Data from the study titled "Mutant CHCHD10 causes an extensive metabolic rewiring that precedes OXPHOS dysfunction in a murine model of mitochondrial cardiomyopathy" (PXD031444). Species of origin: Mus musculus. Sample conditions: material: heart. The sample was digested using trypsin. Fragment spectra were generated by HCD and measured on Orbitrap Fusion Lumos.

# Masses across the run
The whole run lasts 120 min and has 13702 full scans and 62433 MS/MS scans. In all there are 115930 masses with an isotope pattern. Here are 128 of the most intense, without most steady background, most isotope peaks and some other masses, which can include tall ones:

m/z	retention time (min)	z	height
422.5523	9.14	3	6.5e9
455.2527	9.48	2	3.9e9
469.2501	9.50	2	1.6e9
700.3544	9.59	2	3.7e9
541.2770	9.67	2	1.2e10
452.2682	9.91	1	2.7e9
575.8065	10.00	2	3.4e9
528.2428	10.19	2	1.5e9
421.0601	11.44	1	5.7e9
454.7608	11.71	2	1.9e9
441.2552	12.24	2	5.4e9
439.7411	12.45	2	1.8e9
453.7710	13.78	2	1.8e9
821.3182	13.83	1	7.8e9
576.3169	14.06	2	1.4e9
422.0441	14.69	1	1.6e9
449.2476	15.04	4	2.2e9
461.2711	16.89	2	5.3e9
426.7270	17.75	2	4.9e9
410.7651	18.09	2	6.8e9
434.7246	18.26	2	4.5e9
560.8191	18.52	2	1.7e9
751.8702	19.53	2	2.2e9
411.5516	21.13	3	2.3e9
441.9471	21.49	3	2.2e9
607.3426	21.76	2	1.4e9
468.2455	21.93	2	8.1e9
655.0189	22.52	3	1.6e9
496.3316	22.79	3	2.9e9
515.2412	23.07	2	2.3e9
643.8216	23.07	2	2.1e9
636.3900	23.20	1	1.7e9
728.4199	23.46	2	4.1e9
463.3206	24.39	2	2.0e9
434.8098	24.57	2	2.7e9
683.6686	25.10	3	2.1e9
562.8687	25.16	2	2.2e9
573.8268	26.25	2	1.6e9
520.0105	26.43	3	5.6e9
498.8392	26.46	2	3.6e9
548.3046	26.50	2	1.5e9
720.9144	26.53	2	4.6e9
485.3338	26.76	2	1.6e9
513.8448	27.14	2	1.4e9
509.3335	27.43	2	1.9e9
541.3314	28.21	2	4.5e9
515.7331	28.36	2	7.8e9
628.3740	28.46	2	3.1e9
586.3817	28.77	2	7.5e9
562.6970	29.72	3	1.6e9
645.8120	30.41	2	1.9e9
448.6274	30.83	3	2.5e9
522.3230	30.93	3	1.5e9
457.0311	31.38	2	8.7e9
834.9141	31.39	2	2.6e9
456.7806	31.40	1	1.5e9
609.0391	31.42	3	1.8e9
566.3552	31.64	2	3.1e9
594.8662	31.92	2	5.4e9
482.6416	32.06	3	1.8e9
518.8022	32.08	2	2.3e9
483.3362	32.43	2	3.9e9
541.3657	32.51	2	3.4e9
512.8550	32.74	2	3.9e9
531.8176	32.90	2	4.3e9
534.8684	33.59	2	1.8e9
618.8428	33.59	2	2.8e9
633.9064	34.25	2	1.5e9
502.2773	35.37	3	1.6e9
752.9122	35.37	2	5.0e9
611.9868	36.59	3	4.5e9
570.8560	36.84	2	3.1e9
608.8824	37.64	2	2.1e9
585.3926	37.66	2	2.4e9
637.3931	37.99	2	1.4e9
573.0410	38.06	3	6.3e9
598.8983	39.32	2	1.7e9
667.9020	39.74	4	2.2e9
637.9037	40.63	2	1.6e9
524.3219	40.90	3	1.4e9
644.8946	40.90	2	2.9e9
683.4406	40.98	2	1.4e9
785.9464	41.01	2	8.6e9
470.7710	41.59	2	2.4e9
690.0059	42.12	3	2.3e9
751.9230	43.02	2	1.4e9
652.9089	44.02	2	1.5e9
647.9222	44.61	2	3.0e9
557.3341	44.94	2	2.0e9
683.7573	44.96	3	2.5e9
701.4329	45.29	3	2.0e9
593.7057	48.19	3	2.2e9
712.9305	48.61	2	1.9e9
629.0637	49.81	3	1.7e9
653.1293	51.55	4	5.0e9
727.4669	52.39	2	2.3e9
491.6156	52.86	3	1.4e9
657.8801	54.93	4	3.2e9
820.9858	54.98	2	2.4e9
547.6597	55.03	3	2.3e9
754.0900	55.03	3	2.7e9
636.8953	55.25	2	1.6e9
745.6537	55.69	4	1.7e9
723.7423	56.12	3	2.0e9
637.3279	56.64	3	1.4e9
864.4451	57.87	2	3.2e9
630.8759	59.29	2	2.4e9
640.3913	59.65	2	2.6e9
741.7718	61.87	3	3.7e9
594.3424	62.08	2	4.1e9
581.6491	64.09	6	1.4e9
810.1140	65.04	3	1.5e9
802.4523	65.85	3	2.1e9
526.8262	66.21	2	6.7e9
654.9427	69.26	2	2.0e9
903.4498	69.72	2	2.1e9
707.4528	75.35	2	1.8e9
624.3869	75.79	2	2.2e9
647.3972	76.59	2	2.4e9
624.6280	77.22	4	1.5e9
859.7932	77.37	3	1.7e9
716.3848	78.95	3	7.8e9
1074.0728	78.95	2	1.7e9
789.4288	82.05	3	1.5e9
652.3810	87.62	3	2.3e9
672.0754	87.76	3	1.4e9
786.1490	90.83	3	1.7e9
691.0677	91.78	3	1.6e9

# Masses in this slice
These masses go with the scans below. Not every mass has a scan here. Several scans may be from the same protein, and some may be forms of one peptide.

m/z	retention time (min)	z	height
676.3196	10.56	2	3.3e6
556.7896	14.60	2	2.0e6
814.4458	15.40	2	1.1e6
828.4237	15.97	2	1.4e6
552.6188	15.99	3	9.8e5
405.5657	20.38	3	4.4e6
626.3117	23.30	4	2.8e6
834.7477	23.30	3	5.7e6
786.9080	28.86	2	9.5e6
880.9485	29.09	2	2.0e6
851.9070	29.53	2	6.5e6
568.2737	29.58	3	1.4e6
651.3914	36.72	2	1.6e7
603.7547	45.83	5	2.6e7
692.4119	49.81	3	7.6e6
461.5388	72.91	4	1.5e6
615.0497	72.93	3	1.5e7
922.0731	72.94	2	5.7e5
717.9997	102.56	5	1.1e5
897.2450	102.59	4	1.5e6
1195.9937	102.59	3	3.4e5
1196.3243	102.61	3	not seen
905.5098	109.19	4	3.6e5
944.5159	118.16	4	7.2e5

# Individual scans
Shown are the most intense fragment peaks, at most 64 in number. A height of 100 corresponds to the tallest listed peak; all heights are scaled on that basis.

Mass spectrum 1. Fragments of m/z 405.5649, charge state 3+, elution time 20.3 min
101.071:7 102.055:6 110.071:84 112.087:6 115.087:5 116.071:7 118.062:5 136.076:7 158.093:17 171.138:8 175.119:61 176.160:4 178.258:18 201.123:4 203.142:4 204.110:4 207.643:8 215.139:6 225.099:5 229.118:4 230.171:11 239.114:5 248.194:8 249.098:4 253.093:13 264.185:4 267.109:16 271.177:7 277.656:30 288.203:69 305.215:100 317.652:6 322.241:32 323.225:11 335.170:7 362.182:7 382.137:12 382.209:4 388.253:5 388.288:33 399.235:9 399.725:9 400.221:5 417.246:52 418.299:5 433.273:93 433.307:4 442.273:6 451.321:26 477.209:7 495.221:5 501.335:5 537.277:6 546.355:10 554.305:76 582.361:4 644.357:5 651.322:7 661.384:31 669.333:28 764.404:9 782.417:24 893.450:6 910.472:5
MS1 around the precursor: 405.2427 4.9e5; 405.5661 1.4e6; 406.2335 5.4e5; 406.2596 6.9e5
Ion assignments:
m/z 175.119: y1
m/z 288.203: y2
m/z 417.246: y3
m/z 554.305: y4
m/z 277.656: y4(2+)
m/z 669.333: y5
m/z 335.170: y5(2+)
m/z 782.417: y6
m/z 433.273: b1
m/z 546.355: b2
m/z 661.384: b3
m/z 399.725: b4(2+)
m/z 158.093: y1-17
m/z 271.177: y2-17
m/z 399.235: y3-18
m/z 400.221: y3-17
m/z 537.277: y4-17
m/z 651.322: y5-18
m/z 764.404: y6-18
m/z 644.357: b3-17
m/z 201.123: int LD-28
m/z 225.099: int DH-28
m/z 229.118: int LD
m/z 239.114: int HE-28
m/z 249.098: int HE-18
m/z 253.093: int DH
m/z 267.109: int HE
m/z 382.137: int DHE
m/z 495.221: int LDHE
m/z 101.071: imm(Q)
m/z 102.055: imm(E)
m/z 110.071: imm(H)
m/z 112.087: imm(R-17)
m/z 305.215: cleaved tag
Proposed peptides: {"(tmtpro)-QLDHELR": "99%"}

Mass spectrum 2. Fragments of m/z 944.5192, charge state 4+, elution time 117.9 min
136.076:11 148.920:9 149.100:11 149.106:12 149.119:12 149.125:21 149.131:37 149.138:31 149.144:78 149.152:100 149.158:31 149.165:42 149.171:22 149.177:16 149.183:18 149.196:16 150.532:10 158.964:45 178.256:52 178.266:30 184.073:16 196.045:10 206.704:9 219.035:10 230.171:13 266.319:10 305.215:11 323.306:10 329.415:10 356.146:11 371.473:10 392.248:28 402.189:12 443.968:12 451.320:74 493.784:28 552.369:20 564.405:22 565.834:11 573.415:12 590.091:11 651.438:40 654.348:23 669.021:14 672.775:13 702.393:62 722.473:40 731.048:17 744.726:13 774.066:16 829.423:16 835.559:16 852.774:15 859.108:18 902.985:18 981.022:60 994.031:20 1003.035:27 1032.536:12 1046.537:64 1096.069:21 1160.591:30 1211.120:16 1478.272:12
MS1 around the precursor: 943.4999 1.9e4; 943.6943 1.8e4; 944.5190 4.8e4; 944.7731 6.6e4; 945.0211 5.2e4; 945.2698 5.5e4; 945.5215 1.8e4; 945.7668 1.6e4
Ion assignments:
m/z 451.320: y1
m/z 564.405: y2
m/z 651.438: y3
m/z 722.473: y4
m/z 835.559: y5
m/z 565.834: b7(2+)
m/z 702.393: b10(2+)
m/z 981.022: b17(2+)
m/z 654.348: b17(3+)
m/z 1046.537: b18(2+)
m/z 1096.069: b19(2+)
m/z 731.048: b19(3+)
m/z 1160.591: b20(2+)
m/z 774.066: b20(3+)
m/z 1211.120: b21(2+)
m/z 136.076: imm(Y)
m/z 305.215: cleaved tag
Proposed peptides: {"DTLK(tmtpro)RPDSSVPSSGTAGMVETTAYALLASLK(tmtpro)": "90%"}

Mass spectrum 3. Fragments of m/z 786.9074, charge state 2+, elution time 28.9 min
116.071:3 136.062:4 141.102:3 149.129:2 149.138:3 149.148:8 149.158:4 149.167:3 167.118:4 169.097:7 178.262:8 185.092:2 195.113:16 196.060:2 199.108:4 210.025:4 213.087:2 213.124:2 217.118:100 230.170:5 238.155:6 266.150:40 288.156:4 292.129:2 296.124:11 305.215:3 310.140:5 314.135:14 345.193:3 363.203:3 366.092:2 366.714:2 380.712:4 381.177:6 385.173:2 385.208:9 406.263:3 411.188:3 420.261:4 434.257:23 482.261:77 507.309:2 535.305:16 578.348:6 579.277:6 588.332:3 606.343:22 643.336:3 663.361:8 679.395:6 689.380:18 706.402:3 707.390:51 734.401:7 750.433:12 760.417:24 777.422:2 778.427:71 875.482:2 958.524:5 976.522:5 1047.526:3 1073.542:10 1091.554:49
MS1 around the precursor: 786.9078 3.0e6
Ion assignments:
m/z 217.118: y2
m/z 288.156: y3
m/z 385.208: y4
m/z 482.261: y5
m/z 434.257: b1
m/z 535.305: b2
m/z 606.343: b3
m/z 707.390: b4
m/z 778.427: b5
m/z 875.482: b6
m/z 976.522: b7
m/z 1091.554: b8
m/z 199.108: y2-18
m/z 579.277: y6-18
m/z 588.332: b3-18
m/z 689.380: b4-18
m/z 760.417: b5-18
m/z 958.524: b7-18
m/z 1073.542: b8-18
m/z 406.263: a1
m/z 507.309: a2
m/z 578.348: a3
m/z 679.395: a4
m/z 750.433: a5
m/z 141.102: int AP-28
m/z 167.118: int PP-28
m/z 169.097: int AP
m/z 185.092: int DP-28
m/z 195.113: int PP
m/z 213.087: int DP
m/z 266.150: int PPA
m/z 296.124: int PTD-18
m/z 310.140: int DPP
m/z 314.135: int PTD
m/z 363.203: int PPAP
m/z 381.177: int DPPA
m/z 385.173: int APTD
m/z 411.188: int PTDP
m/z 305.215: cleaved tag
Proposed peptides: {"(tmtpro)-ETATAPTDPPAPT": "99%"}

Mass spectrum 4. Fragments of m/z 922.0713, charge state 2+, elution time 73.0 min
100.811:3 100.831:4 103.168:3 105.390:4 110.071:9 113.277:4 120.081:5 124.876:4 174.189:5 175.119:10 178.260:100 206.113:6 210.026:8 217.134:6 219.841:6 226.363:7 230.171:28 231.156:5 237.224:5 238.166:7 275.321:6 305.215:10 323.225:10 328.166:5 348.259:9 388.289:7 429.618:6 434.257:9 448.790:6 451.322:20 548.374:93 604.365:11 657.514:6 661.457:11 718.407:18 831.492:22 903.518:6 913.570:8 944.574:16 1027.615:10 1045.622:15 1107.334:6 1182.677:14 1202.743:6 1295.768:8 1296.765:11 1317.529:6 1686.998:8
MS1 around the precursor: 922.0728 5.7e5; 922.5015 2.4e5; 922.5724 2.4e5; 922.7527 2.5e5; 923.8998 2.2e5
Ion assignments:
m/z 451.322: y1
m/z 548.374: y2
m/z 661.457: y3
m/z 434.257: b1
m/z 604.365: b3
m/z 718.407: b4
m/z 831.492: b5
m/z 944.574: b6
m/z 1045.622: b7
m/z 1182.677: b8
m/z 1295.768: b9
m/z 1027.615: b7-18
m/z 110.071: imm(H)
m/z 305.215: cleaved tag
m/z 1296.765: b9 isotope
Proposed peptides: {"(tmtpro)-EGINILTHLPK(tmtpro)": "99%"}

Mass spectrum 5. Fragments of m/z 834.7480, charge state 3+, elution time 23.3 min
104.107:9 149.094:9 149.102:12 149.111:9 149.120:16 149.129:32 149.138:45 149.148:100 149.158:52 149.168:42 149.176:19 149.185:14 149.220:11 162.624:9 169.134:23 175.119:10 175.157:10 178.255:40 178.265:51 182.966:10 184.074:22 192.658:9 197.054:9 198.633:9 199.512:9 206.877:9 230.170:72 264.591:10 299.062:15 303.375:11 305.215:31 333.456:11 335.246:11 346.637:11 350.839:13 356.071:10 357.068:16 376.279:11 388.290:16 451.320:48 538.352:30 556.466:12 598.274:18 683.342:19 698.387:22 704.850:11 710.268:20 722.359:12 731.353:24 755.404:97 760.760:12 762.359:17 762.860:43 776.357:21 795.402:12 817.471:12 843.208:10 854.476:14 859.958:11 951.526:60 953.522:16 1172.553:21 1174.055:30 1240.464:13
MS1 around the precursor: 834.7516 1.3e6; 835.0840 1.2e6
Ion assignments:
m/z 451.320: y1
m/z 538.352: y2
m/z 698.387: y3
m/z 755.404: y4
m/z 854.476: y5
m/z 951.526: y6
m/z 776.357: b7(2+)
m/z 305.215: cleaved tag
Proposed peptides: {"(tmtpro)-K(tmtpro)SC(cam)C(cam)SC(cam)C(cam)PVGC(cam)SK(tmtpro)": "95%"}

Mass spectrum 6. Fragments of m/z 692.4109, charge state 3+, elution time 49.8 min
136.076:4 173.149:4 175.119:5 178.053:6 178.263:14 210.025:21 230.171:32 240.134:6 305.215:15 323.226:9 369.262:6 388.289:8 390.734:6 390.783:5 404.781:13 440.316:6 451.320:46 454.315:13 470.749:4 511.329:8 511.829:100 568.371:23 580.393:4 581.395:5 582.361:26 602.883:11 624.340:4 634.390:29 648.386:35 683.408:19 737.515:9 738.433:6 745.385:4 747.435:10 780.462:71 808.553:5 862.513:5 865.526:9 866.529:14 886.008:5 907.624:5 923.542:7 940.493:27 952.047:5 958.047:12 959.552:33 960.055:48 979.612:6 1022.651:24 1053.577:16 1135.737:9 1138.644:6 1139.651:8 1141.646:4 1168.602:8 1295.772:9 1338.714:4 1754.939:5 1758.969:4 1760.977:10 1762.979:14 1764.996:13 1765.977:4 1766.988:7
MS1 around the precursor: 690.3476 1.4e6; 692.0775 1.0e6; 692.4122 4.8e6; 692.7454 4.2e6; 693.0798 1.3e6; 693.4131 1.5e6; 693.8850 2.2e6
Ion assignments:
m/z 451.320: y1
m/z 582.361: y2
m/z 683.408: y3
m/z 780.462: y4
m/z 390.734: y4(2+)
m/z 940.493: y5
m/z 470.749: y5(2+)
m/z 1053.577: y6
m/z 1168.602: y7
m/z 1338.714: y9
m/z 737.515: b1
m/z 369.262: b1(2+)
m/z 808.553: b2
m/z 404.781: b2(2+)
m/z 907.624: b3
m/z 454.315: b3(2+)
m/z 1022.651: b4
m/z 511.829: b4(2+)
m/z 1135.737: b5
m/z 568.371: b5(2+)
m/z 1295.772: b6
m/z 648.386: b6(2+)
m/z 747.435: b8(2+)
m/z 738.433: b8-18(2+)
m/z 305.215: cleaved tag
Proposed peptides: {"(tmtpro)-K(tmtpro)AVDIC(cam)PTMK(tmtpro)": "99%"}

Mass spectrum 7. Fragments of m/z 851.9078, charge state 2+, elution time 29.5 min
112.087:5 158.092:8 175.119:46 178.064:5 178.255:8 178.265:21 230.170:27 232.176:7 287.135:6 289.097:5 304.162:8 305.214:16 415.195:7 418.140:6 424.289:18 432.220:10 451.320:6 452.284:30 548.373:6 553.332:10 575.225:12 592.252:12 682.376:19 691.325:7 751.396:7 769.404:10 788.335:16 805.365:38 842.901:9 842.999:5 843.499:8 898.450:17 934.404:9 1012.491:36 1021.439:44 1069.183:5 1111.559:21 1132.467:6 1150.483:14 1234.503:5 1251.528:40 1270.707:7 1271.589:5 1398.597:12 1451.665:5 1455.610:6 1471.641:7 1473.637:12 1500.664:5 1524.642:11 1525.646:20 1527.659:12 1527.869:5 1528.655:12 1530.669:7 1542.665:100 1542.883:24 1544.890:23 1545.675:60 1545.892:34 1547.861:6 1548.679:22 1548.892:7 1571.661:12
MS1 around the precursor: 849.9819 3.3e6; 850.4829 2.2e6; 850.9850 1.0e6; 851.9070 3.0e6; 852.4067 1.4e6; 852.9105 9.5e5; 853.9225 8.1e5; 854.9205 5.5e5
Ion assignments:
m/z 175.119: y1
m/z 304.162: y2
m/z 432.220: y3
m/z 592.252: y4
m/z 691.325: y5
m/z 805.365: y6
m/z 934.404: y7
m/z 1021.439: y8
m/z 1150.483: y9
m/z 1251.528: y10
m/z 452.284: b1
m/z 553.332: b2
m/z 682.376: b3
m/z 769.404: b4
m/z 898.450: b5
m/z 1012.491: b6
m/z 1111.559: b7
m/z 1271.589: b8
m/z 158.092: y1-17
m/z 287.135: y2-17
m/z 415.195: y3-17
m/z 575.225: y4-17
m/z 788.335: y6-17
m/z 1132.467: y9-18
m/z 1234.503: y10-17
m/z 751.396: b4-18
m/z 424.289: a1
m/z 842.901: precursor-18(2+)
m/z 289.097: int C(cam)Q
m/z 418.140: int C(cam)QE
m/z 112.087: imm(R-17)
m/z 305.214: cleaved tag
Proposed peptides: {"(tmtpro)-FTESENVC(cam)QER": "99%"}

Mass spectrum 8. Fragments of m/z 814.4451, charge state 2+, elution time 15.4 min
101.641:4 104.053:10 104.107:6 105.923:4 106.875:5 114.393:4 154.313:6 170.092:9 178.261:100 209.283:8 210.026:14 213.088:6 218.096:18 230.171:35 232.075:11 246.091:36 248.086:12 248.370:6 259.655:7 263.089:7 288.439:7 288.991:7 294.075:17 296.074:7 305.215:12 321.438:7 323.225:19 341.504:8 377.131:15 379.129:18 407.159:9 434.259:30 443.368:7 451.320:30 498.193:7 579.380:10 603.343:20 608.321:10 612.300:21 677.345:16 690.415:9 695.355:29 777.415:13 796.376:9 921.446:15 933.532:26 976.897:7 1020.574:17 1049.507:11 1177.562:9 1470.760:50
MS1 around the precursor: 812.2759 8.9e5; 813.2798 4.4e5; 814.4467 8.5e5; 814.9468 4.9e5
Ion assignments:
m/z 451.320: y1
m/z 579.380: y2
m/z 933.532: y5
m/z 1020.574: y6
m/z 434.259: b1
m/z 608.321: b3
m/z 695.355: b4
m/z 921.446: b6
m/z 1049.507: b7
m/z 1177.562: b8
m/z 690.415: y3-17
m/z 677.345: b4-18
m/z 305.215: cleaved tag
Proposed peptides: {"(tmtpro)-ESSSPEQQK(tmtpro)": "99%"}

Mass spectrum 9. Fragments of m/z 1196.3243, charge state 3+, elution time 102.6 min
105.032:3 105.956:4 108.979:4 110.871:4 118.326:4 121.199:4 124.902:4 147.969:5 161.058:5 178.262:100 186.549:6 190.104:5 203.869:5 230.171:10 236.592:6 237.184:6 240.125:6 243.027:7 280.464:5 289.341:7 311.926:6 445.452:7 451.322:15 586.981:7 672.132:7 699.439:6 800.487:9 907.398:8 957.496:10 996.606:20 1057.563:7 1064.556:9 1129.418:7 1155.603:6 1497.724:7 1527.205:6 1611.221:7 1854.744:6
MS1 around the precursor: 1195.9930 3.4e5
Ion assignments:
m/z 451.322: y1
m/z 699.439: y3
m/z 800.487: y4
m/z 996.606: y6
m/z 907.398: b5
m/z 957.496: b11(2+)
m/z 1064.556: b13(2+)
m/z 1155.603: b15-18(2+)
Proposed peptides: {"(tmtpro)-NEDEDSPNK(tmtpro)LYTLVTYVPVTTFK(tmtpro) via the M+1 peak": "90%"}

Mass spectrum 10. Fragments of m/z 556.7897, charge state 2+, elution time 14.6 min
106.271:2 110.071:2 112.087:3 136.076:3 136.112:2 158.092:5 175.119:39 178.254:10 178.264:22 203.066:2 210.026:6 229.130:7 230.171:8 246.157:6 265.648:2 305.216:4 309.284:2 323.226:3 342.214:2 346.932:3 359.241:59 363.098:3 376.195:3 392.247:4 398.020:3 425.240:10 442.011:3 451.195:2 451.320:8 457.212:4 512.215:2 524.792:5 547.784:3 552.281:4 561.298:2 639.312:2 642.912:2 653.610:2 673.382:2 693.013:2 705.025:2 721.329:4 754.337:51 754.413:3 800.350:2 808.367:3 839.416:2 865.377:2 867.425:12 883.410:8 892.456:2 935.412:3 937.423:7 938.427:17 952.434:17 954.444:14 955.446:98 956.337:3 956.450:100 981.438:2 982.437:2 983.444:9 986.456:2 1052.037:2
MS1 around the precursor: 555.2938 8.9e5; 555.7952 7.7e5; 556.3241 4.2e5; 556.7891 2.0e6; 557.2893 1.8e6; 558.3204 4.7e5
Ion assignments:
m/z 175.119: y1
m/z 246.157: y2
m/z 359.241: y3
m/z 561.298: y5
m/z 721.329: y6
m/z 392.247: b1
m/z 552.281: b2
m/z 639.312: b3
m/z 754.337: b4
m/z 867.425: b5
m/z 158.092: y1-17
m/z 229.130: y2-17
m/z 342.214: y3-17
m/z 547.784: precursor-18(2+)
m/z 363.098: int C(cam)SD
m/z 112.087: imm(R-17)
m/z 305.216: cleaved tag
Proposed peptides: {"(tmtpro)-SC(cam)SDLAR": "99%"}

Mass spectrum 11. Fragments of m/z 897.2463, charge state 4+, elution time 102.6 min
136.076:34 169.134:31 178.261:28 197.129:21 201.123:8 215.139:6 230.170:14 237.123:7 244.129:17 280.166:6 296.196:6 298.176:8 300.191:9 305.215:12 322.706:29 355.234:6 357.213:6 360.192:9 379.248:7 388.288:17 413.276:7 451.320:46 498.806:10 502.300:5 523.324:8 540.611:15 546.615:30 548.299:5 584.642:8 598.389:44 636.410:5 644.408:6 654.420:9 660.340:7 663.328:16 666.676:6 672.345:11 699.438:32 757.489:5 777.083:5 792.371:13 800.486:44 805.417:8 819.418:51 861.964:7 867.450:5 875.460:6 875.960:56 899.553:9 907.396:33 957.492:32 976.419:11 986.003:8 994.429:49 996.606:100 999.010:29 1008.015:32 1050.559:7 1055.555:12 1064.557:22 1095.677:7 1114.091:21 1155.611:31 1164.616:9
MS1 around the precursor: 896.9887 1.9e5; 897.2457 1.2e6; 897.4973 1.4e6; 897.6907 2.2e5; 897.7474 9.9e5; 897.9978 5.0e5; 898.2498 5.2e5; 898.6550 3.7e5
Ion assignments:
m/z 451.320: y1
m/z 598.389: y2
m/z 699.438: y3
m/z 800.486: y4
m/z 899.553: y5
m/z 996.606: y6
m/z 498.806: y6(2+)
m/z 1095.677: y7
m/z 548.299: b2
m/z 663.328: b3
m/z 792.371: b4
m/z 907.396: b5
m/z 994.429: b6
m/z 819.418: b9(2+)
m/z 875.960: b10(2+)
m/z 957.492: b11(2+)
m/z 1008.015: b12(2+)
m/z 1064.557: b13(2+)
m/z 1114.091: b14(2+)
m/z 1164.616: b15(2+)
m/z 976.419: b6-18
m/z 867.450: b10-17(2+)
m/z 999.010: b12-18(2+)
m/z 1055.555: b13-18(2+)
m/z 1155.611: b15-18(2+)
m/z 169.134: int VP-28
m/z 197.129: int VP
m/z 201.123: int VT
m/z 215.139: int TL
m/z 280.166: int PVT-18
m/z 296.196: int VPV
m/z 298.176: int PVT
m/z 360.192: int YVP
m/z 644.408: int PNK(tmtpro)
m/z 757.489: int PNK(tmtpro)L
m/z 136.076: imm(Y)
m/z 305.215: cleaved tag
Proposed peptides: {"(tmtpro)-NEDEDSPNK(tmtpro)LYTLVTYVPVTTFK(tmtpro)": "99%"}

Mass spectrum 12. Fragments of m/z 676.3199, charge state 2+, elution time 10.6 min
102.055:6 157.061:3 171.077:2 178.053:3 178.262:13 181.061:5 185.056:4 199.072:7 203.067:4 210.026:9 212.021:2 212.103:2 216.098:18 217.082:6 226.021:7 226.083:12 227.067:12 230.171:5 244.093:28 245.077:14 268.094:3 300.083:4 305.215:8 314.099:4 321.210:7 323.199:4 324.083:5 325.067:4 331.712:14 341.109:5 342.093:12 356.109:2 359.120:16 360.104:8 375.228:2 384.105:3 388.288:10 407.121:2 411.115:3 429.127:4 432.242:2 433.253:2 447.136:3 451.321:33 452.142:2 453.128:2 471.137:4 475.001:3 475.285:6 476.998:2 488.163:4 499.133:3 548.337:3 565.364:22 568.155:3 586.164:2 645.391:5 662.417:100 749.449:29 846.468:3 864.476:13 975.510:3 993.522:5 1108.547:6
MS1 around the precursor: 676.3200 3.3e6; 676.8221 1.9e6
Ion assignments:
m/z 451.321: y1
m/z 565.364: y2
m/z 662.417: y3
m/z 749.449: y4
m/z 375.228: y4(2+)
m/z 864.476: y5
m/z 993.522: y6
m/z 1108.547: y7
m/z 244.093: b2
m/z 359.120: b3
m/z 488.163: b4
m/z 548.337: y2-17
m/z 645.391: y3-17
m/z 846.468: y5-18
m/z 975.510: y6-18
m/z 226.083: b2-18
m/z 227.067: b2-17
m/z 341.109: b3-18
m/z 342.093: b3-17
m/z 471.137: b4-17
m/z 586.164: b5-17
m/z 216.098: a2
m/z 185.056: int DS-18
m/z 203.067: int DS
m/z 212.103: int PN
m/z 217.082: int ED-28
m/z 245.077: int ED
m/z 360.104: int DED
m/z 447.136: int DEDS
m/z 102.055: imm(E)
m/z 305.215: cleaved tag
Proposed peptides: {"NEDEDSPNK(tmtpro)": "99%"}

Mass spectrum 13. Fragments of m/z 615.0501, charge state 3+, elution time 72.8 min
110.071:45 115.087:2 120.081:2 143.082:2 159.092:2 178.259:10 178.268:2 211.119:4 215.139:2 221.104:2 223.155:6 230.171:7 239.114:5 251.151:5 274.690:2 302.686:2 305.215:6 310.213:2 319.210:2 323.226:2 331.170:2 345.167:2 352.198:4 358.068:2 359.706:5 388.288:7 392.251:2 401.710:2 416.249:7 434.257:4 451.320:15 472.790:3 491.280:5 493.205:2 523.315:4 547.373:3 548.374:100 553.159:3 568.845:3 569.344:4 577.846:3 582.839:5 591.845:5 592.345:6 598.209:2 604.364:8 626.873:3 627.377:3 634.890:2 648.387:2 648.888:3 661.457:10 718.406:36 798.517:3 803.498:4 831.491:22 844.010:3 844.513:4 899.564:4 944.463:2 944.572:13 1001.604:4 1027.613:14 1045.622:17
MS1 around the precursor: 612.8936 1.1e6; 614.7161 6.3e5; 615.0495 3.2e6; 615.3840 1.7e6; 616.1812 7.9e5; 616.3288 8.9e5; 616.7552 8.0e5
Same neutral mass as scan 4, in a different charge state and at about the same time. The peaks in common include scan 4's b3, b4, b5, b6, b7, y1, y2 and y3.
Ion assignments:
m/z 451.320: y1
m/z 548.374: y2
m/z 274.690: y2(2+)
m/z 661.457: y3
m/z 798.517: y4
m/z 899.564: y5
m/z 434.257: b1
m/z 491.280: b2
m/z 604.364: b3
m/z 718.406: b4
m/z 831.491: b5
m/z 944.572: b6
m/z 1045.622: b7
m/z 591.845: b8(2+)
m/z 648.387: b9(2+)
m/z 1027.613: b7-18
m/z 582.839: b8-18(2+)
m/z 803.498: a5
m/z 211.119: int TH-28
m/z 215.139: int LT
m/z 221.104: int TH-18
m/z 223.155: int HL-28
m/z 239.114: int TH
m/z 251.151: int HL
m/z 352.198: int LTH
m/z 110.071: imm(H)
m/z 305.215: cleaved tag
m/z 592.345: b8(2+) isotope
m/z 648.888: b9(2+) isotope
Proposed peptides: {"(tmtpro)-EGINILTHLPK(tmtpro)": "99%"}

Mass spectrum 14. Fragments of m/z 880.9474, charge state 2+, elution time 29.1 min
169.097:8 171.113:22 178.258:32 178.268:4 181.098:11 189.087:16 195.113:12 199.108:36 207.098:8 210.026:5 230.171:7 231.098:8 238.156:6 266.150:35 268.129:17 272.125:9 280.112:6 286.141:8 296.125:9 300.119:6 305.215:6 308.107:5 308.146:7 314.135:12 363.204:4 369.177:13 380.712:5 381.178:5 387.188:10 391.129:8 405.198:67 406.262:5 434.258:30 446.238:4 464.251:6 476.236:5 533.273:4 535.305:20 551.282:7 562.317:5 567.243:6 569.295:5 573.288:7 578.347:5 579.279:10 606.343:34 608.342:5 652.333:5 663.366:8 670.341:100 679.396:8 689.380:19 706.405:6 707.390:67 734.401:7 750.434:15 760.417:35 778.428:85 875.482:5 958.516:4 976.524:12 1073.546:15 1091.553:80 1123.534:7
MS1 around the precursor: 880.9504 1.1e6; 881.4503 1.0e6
Relative to scan 3, this peptide measures about 188.08 Da heavier. Recurring here: scan 3's b1, b2, b3, b4, b5, b6, b7 and b8. Moved by the same mass: that scan's y2 to 405.198 (y4 here), y3 to 476.236 (y5 here), y4 to 573.288 (y6 here), y5 to 670.341 (y7 here).
Ion assignments:
m/z 207.098: y2
m/z 308.146: y3
m/z 405.198: y4
m/z 476.236: y5
m/z 573.288: y6
m/z 670.341: y7
m/z 434.258: b1
m/z 535.305: b2
m/z 606.343: b3
m/z 707.390: b4
m/z 778.428: b5
m/z 875.482: b6
m/z 976.524: b7
m/z 1091.553: b8
m/z 189.087: y2-18
m/z 387.188: y4-18
m/z 652.333: y7-18
m/z 689.380: b4-18
m/z 760.417: b5-18
m/z 958.516: b7-18
m/z 1073.546: b8-18
m/z 406.262: a1
m/z 578.347: a3
m/z 679.396: a4
m/z 750.434: a5
m/z 169.097: int AP
m/z 171.113: int PT-28
m/z 181.098: int PT-18
m/z 195.113: int PP
m/z 199.108: int PT
m/z 266.150: int PPA
m/z 268.129: int PTS-18
m/z 286.141: int PTS
m/z 296.125: int PTD-18
m/z 314.135: int PTD
m/z 363.204: int PPAP
m/z 381.178: int DPPA
m/z 464.251: int PPAPT
m/z 551.282: int PPAPTS
m/z 579.279: int PTDPPA
m/z 305.215: cleaved tag
Proposed peptides: {"(tmtpro)-ETATAPTDPPAPTST": "99%"}

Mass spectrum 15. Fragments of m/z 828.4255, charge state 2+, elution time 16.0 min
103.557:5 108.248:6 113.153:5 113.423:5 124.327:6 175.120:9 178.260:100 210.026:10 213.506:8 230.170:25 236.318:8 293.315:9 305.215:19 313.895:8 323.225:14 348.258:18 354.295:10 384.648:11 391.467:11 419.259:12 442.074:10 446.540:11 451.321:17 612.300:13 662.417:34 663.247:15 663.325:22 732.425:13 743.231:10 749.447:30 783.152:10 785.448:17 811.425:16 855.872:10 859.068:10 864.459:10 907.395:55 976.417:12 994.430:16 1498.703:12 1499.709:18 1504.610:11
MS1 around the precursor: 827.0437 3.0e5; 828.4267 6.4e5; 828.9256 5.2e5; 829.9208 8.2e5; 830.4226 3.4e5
Compared with scan 12, the neutral mass is about 304.21 Da heavier. Shared peaks include scan 12's y1, y3 and y4. Shifted by that mass: that scan's b3 to 663.325.
Ion assignments:
m/z 451.321: y1
m/z 662.417: y3
m/z 749.447: y4
m/z 419.259: b1
m/z 663.325: b3
m/z 907.395: b5
m/z 994.430: b6
m/z 732.425: y4-17
m/z 976.417: b6-18
m/z 305.215: cleaved tag
Proposed peptides: {"(tmtpro)-NEDEDSPNK(tmtpro)": "99%"}

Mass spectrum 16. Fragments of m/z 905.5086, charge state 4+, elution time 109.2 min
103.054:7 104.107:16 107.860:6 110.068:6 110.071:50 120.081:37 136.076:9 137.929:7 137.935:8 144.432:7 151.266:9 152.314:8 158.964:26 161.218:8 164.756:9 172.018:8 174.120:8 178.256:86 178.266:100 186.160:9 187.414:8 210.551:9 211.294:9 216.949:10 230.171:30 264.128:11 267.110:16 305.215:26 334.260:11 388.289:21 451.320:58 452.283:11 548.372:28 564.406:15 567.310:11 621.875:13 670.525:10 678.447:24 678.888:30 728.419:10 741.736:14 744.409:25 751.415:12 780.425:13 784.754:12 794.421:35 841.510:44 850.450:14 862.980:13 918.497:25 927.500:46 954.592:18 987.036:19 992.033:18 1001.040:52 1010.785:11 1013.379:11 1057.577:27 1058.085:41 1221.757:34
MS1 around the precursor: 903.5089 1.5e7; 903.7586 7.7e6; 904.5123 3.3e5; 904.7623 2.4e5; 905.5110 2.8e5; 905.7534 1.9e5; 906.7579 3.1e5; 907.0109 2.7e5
Ion assignments:
m/z 451.320: y1
m/z 564.406: y2
m/z 678.447: y3
m/z 841.510: y4
m/z 954.592: y5
m/z 1221.757: y8
m/z 452.283: b1
m/z 567.310: b2
m/z 678.888: b6(2+)
m/z 744.409: b7(2+)
m/z 1057.577: y16-17(2+)
m/z 110.071: imm(H)
m/z 120.081: imm(F)
m/z 136.076: imm(Y)
m/z 305.215: cleaved tag
m/z 1058.085: y16-17(2+) isotope
Proposed peptides: {"(tmtpro)-FDK(tmtpro)IEDMAMLTHLNEPAVLYNLK(tmtpro) via the M+1 peak": "85%", "something else": "15%"}

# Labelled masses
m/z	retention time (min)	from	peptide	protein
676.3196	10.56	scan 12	NEDEDSPNK(tmtpro)	Rpl31
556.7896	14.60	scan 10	(tmtpro)-SC(cam)SDLAR	Mical1
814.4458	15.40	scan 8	(tmtpro)-ESSSPEQQK(tmtpro)	Mical1
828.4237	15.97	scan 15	(tmtpro)-NEDEDSPNK(tmtpro)	Rpl31
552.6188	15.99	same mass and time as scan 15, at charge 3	(tmtpro)-NEDEDSPNK(tmtpro)	Rpl31
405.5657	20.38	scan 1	(tmtpro)-QLDHELR	Mical1
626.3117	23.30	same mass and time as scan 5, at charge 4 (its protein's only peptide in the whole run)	(tmtpro)-K(tmtpro)SC(cam)C(cam)SC(cam)C(cam)PVGC(cam)SK(tmtpro)	Mt1 (rests on one peptide)
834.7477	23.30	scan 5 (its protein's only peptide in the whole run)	(tmtpro)-K(tmtpro)SC(cam)C(cam)SC(cam)C(cam)PVGC(cam)SK(tmtpro)	Mt1 (rests on one peptide)
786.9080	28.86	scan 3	(tmtpro)-ETATAPTDPPAPT	Clpp
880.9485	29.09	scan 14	(tmtpro)-ETATAPTDPPAPTST	Clpp
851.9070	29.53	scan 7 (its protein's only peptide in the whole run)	(tmtpro)-FTESENVC(cam)QER	Afm (rests on one peptide)
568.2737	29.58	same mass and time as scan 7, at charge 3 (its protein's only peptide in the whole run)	(tmtpro)-FTESENVC(cam)QER	Afm (rests on one peptide)
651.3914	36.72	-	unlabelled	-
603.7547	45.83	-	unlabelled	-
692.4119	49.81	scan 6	(tmtpro)-K(tmtpro)AVDIC(cam)PTMK(tmtpro)	C5
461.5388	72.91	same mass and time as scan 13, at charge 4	(tmtpro)-EGINILTHLPK(tmtpro)	C5
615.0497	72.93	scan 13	(tmtpro)-EGINILTHLPK(tmtpro)	C5
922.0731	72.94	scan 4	(tmtpro)-EGINILTHLPK(tmtpro)	C5
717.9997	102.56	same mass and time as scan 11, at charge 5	(tmtpro)-NEDEDSPNK(tmtpro)LYTLVTYVPVTTFK(tmtpro)	Rpl31
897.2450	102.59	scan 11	(tmtpro)-NEDEDSPNK(tmtpro)LYTLVTYVPVTTFK(tmtpro)	Rpl31
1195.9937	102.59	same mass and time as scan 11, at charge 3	(tmtpro)-NEDEDSPNK(tmtpro)LYTLVTYVPVTTFK(tmtpro)	Rpl31
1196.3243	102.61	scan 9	(tmtpro)-NEDEDSPNK(tmtpro)LYTLVTYVPVTTFK(tmtpro) via the M+1 peak	Rpl31
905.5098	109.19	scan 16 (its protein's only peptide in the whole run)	(tmtpro)-FDK(tmtpro)IEDMAMLTHLNEPAVLYNLK(tmtpro) via the M+1 peak	Myh3 (rests on one peptide)
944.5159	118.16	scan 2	DTLK(tmtpro)RPDSSVPSSGTAGMVETTAYALLASLK(tmtpro)	C5

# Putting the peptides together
- Scans 1, 8 and 10: 3 peptides of [F-actin]-monooxygenase MICAL1 (Mical1, Q8VDP3). These scans cover residues 820-826, 946-954 and 993-999 of its 1048 residues.
- Scans 2, 4, 6 and 13: 3 peptides of Complement C5 (C5, P06684). These scans cover residues 999-1009, 1158-1167 and 1234-1264 of its 1680 residues.
- Scans 3 and 14: 2 peptides of ATP-dependent Clp protease proteolytic subunit, mitochondrial (Clpp, O88696). These scans cover residues 258-272 of its 272 residues.
- Scans 9, 11, 12 and 15: 2 peptides of Large ribosomal subunit protein eL31 (Rpl31, P62900). These scans cover residues 93-115 of its 125 residues.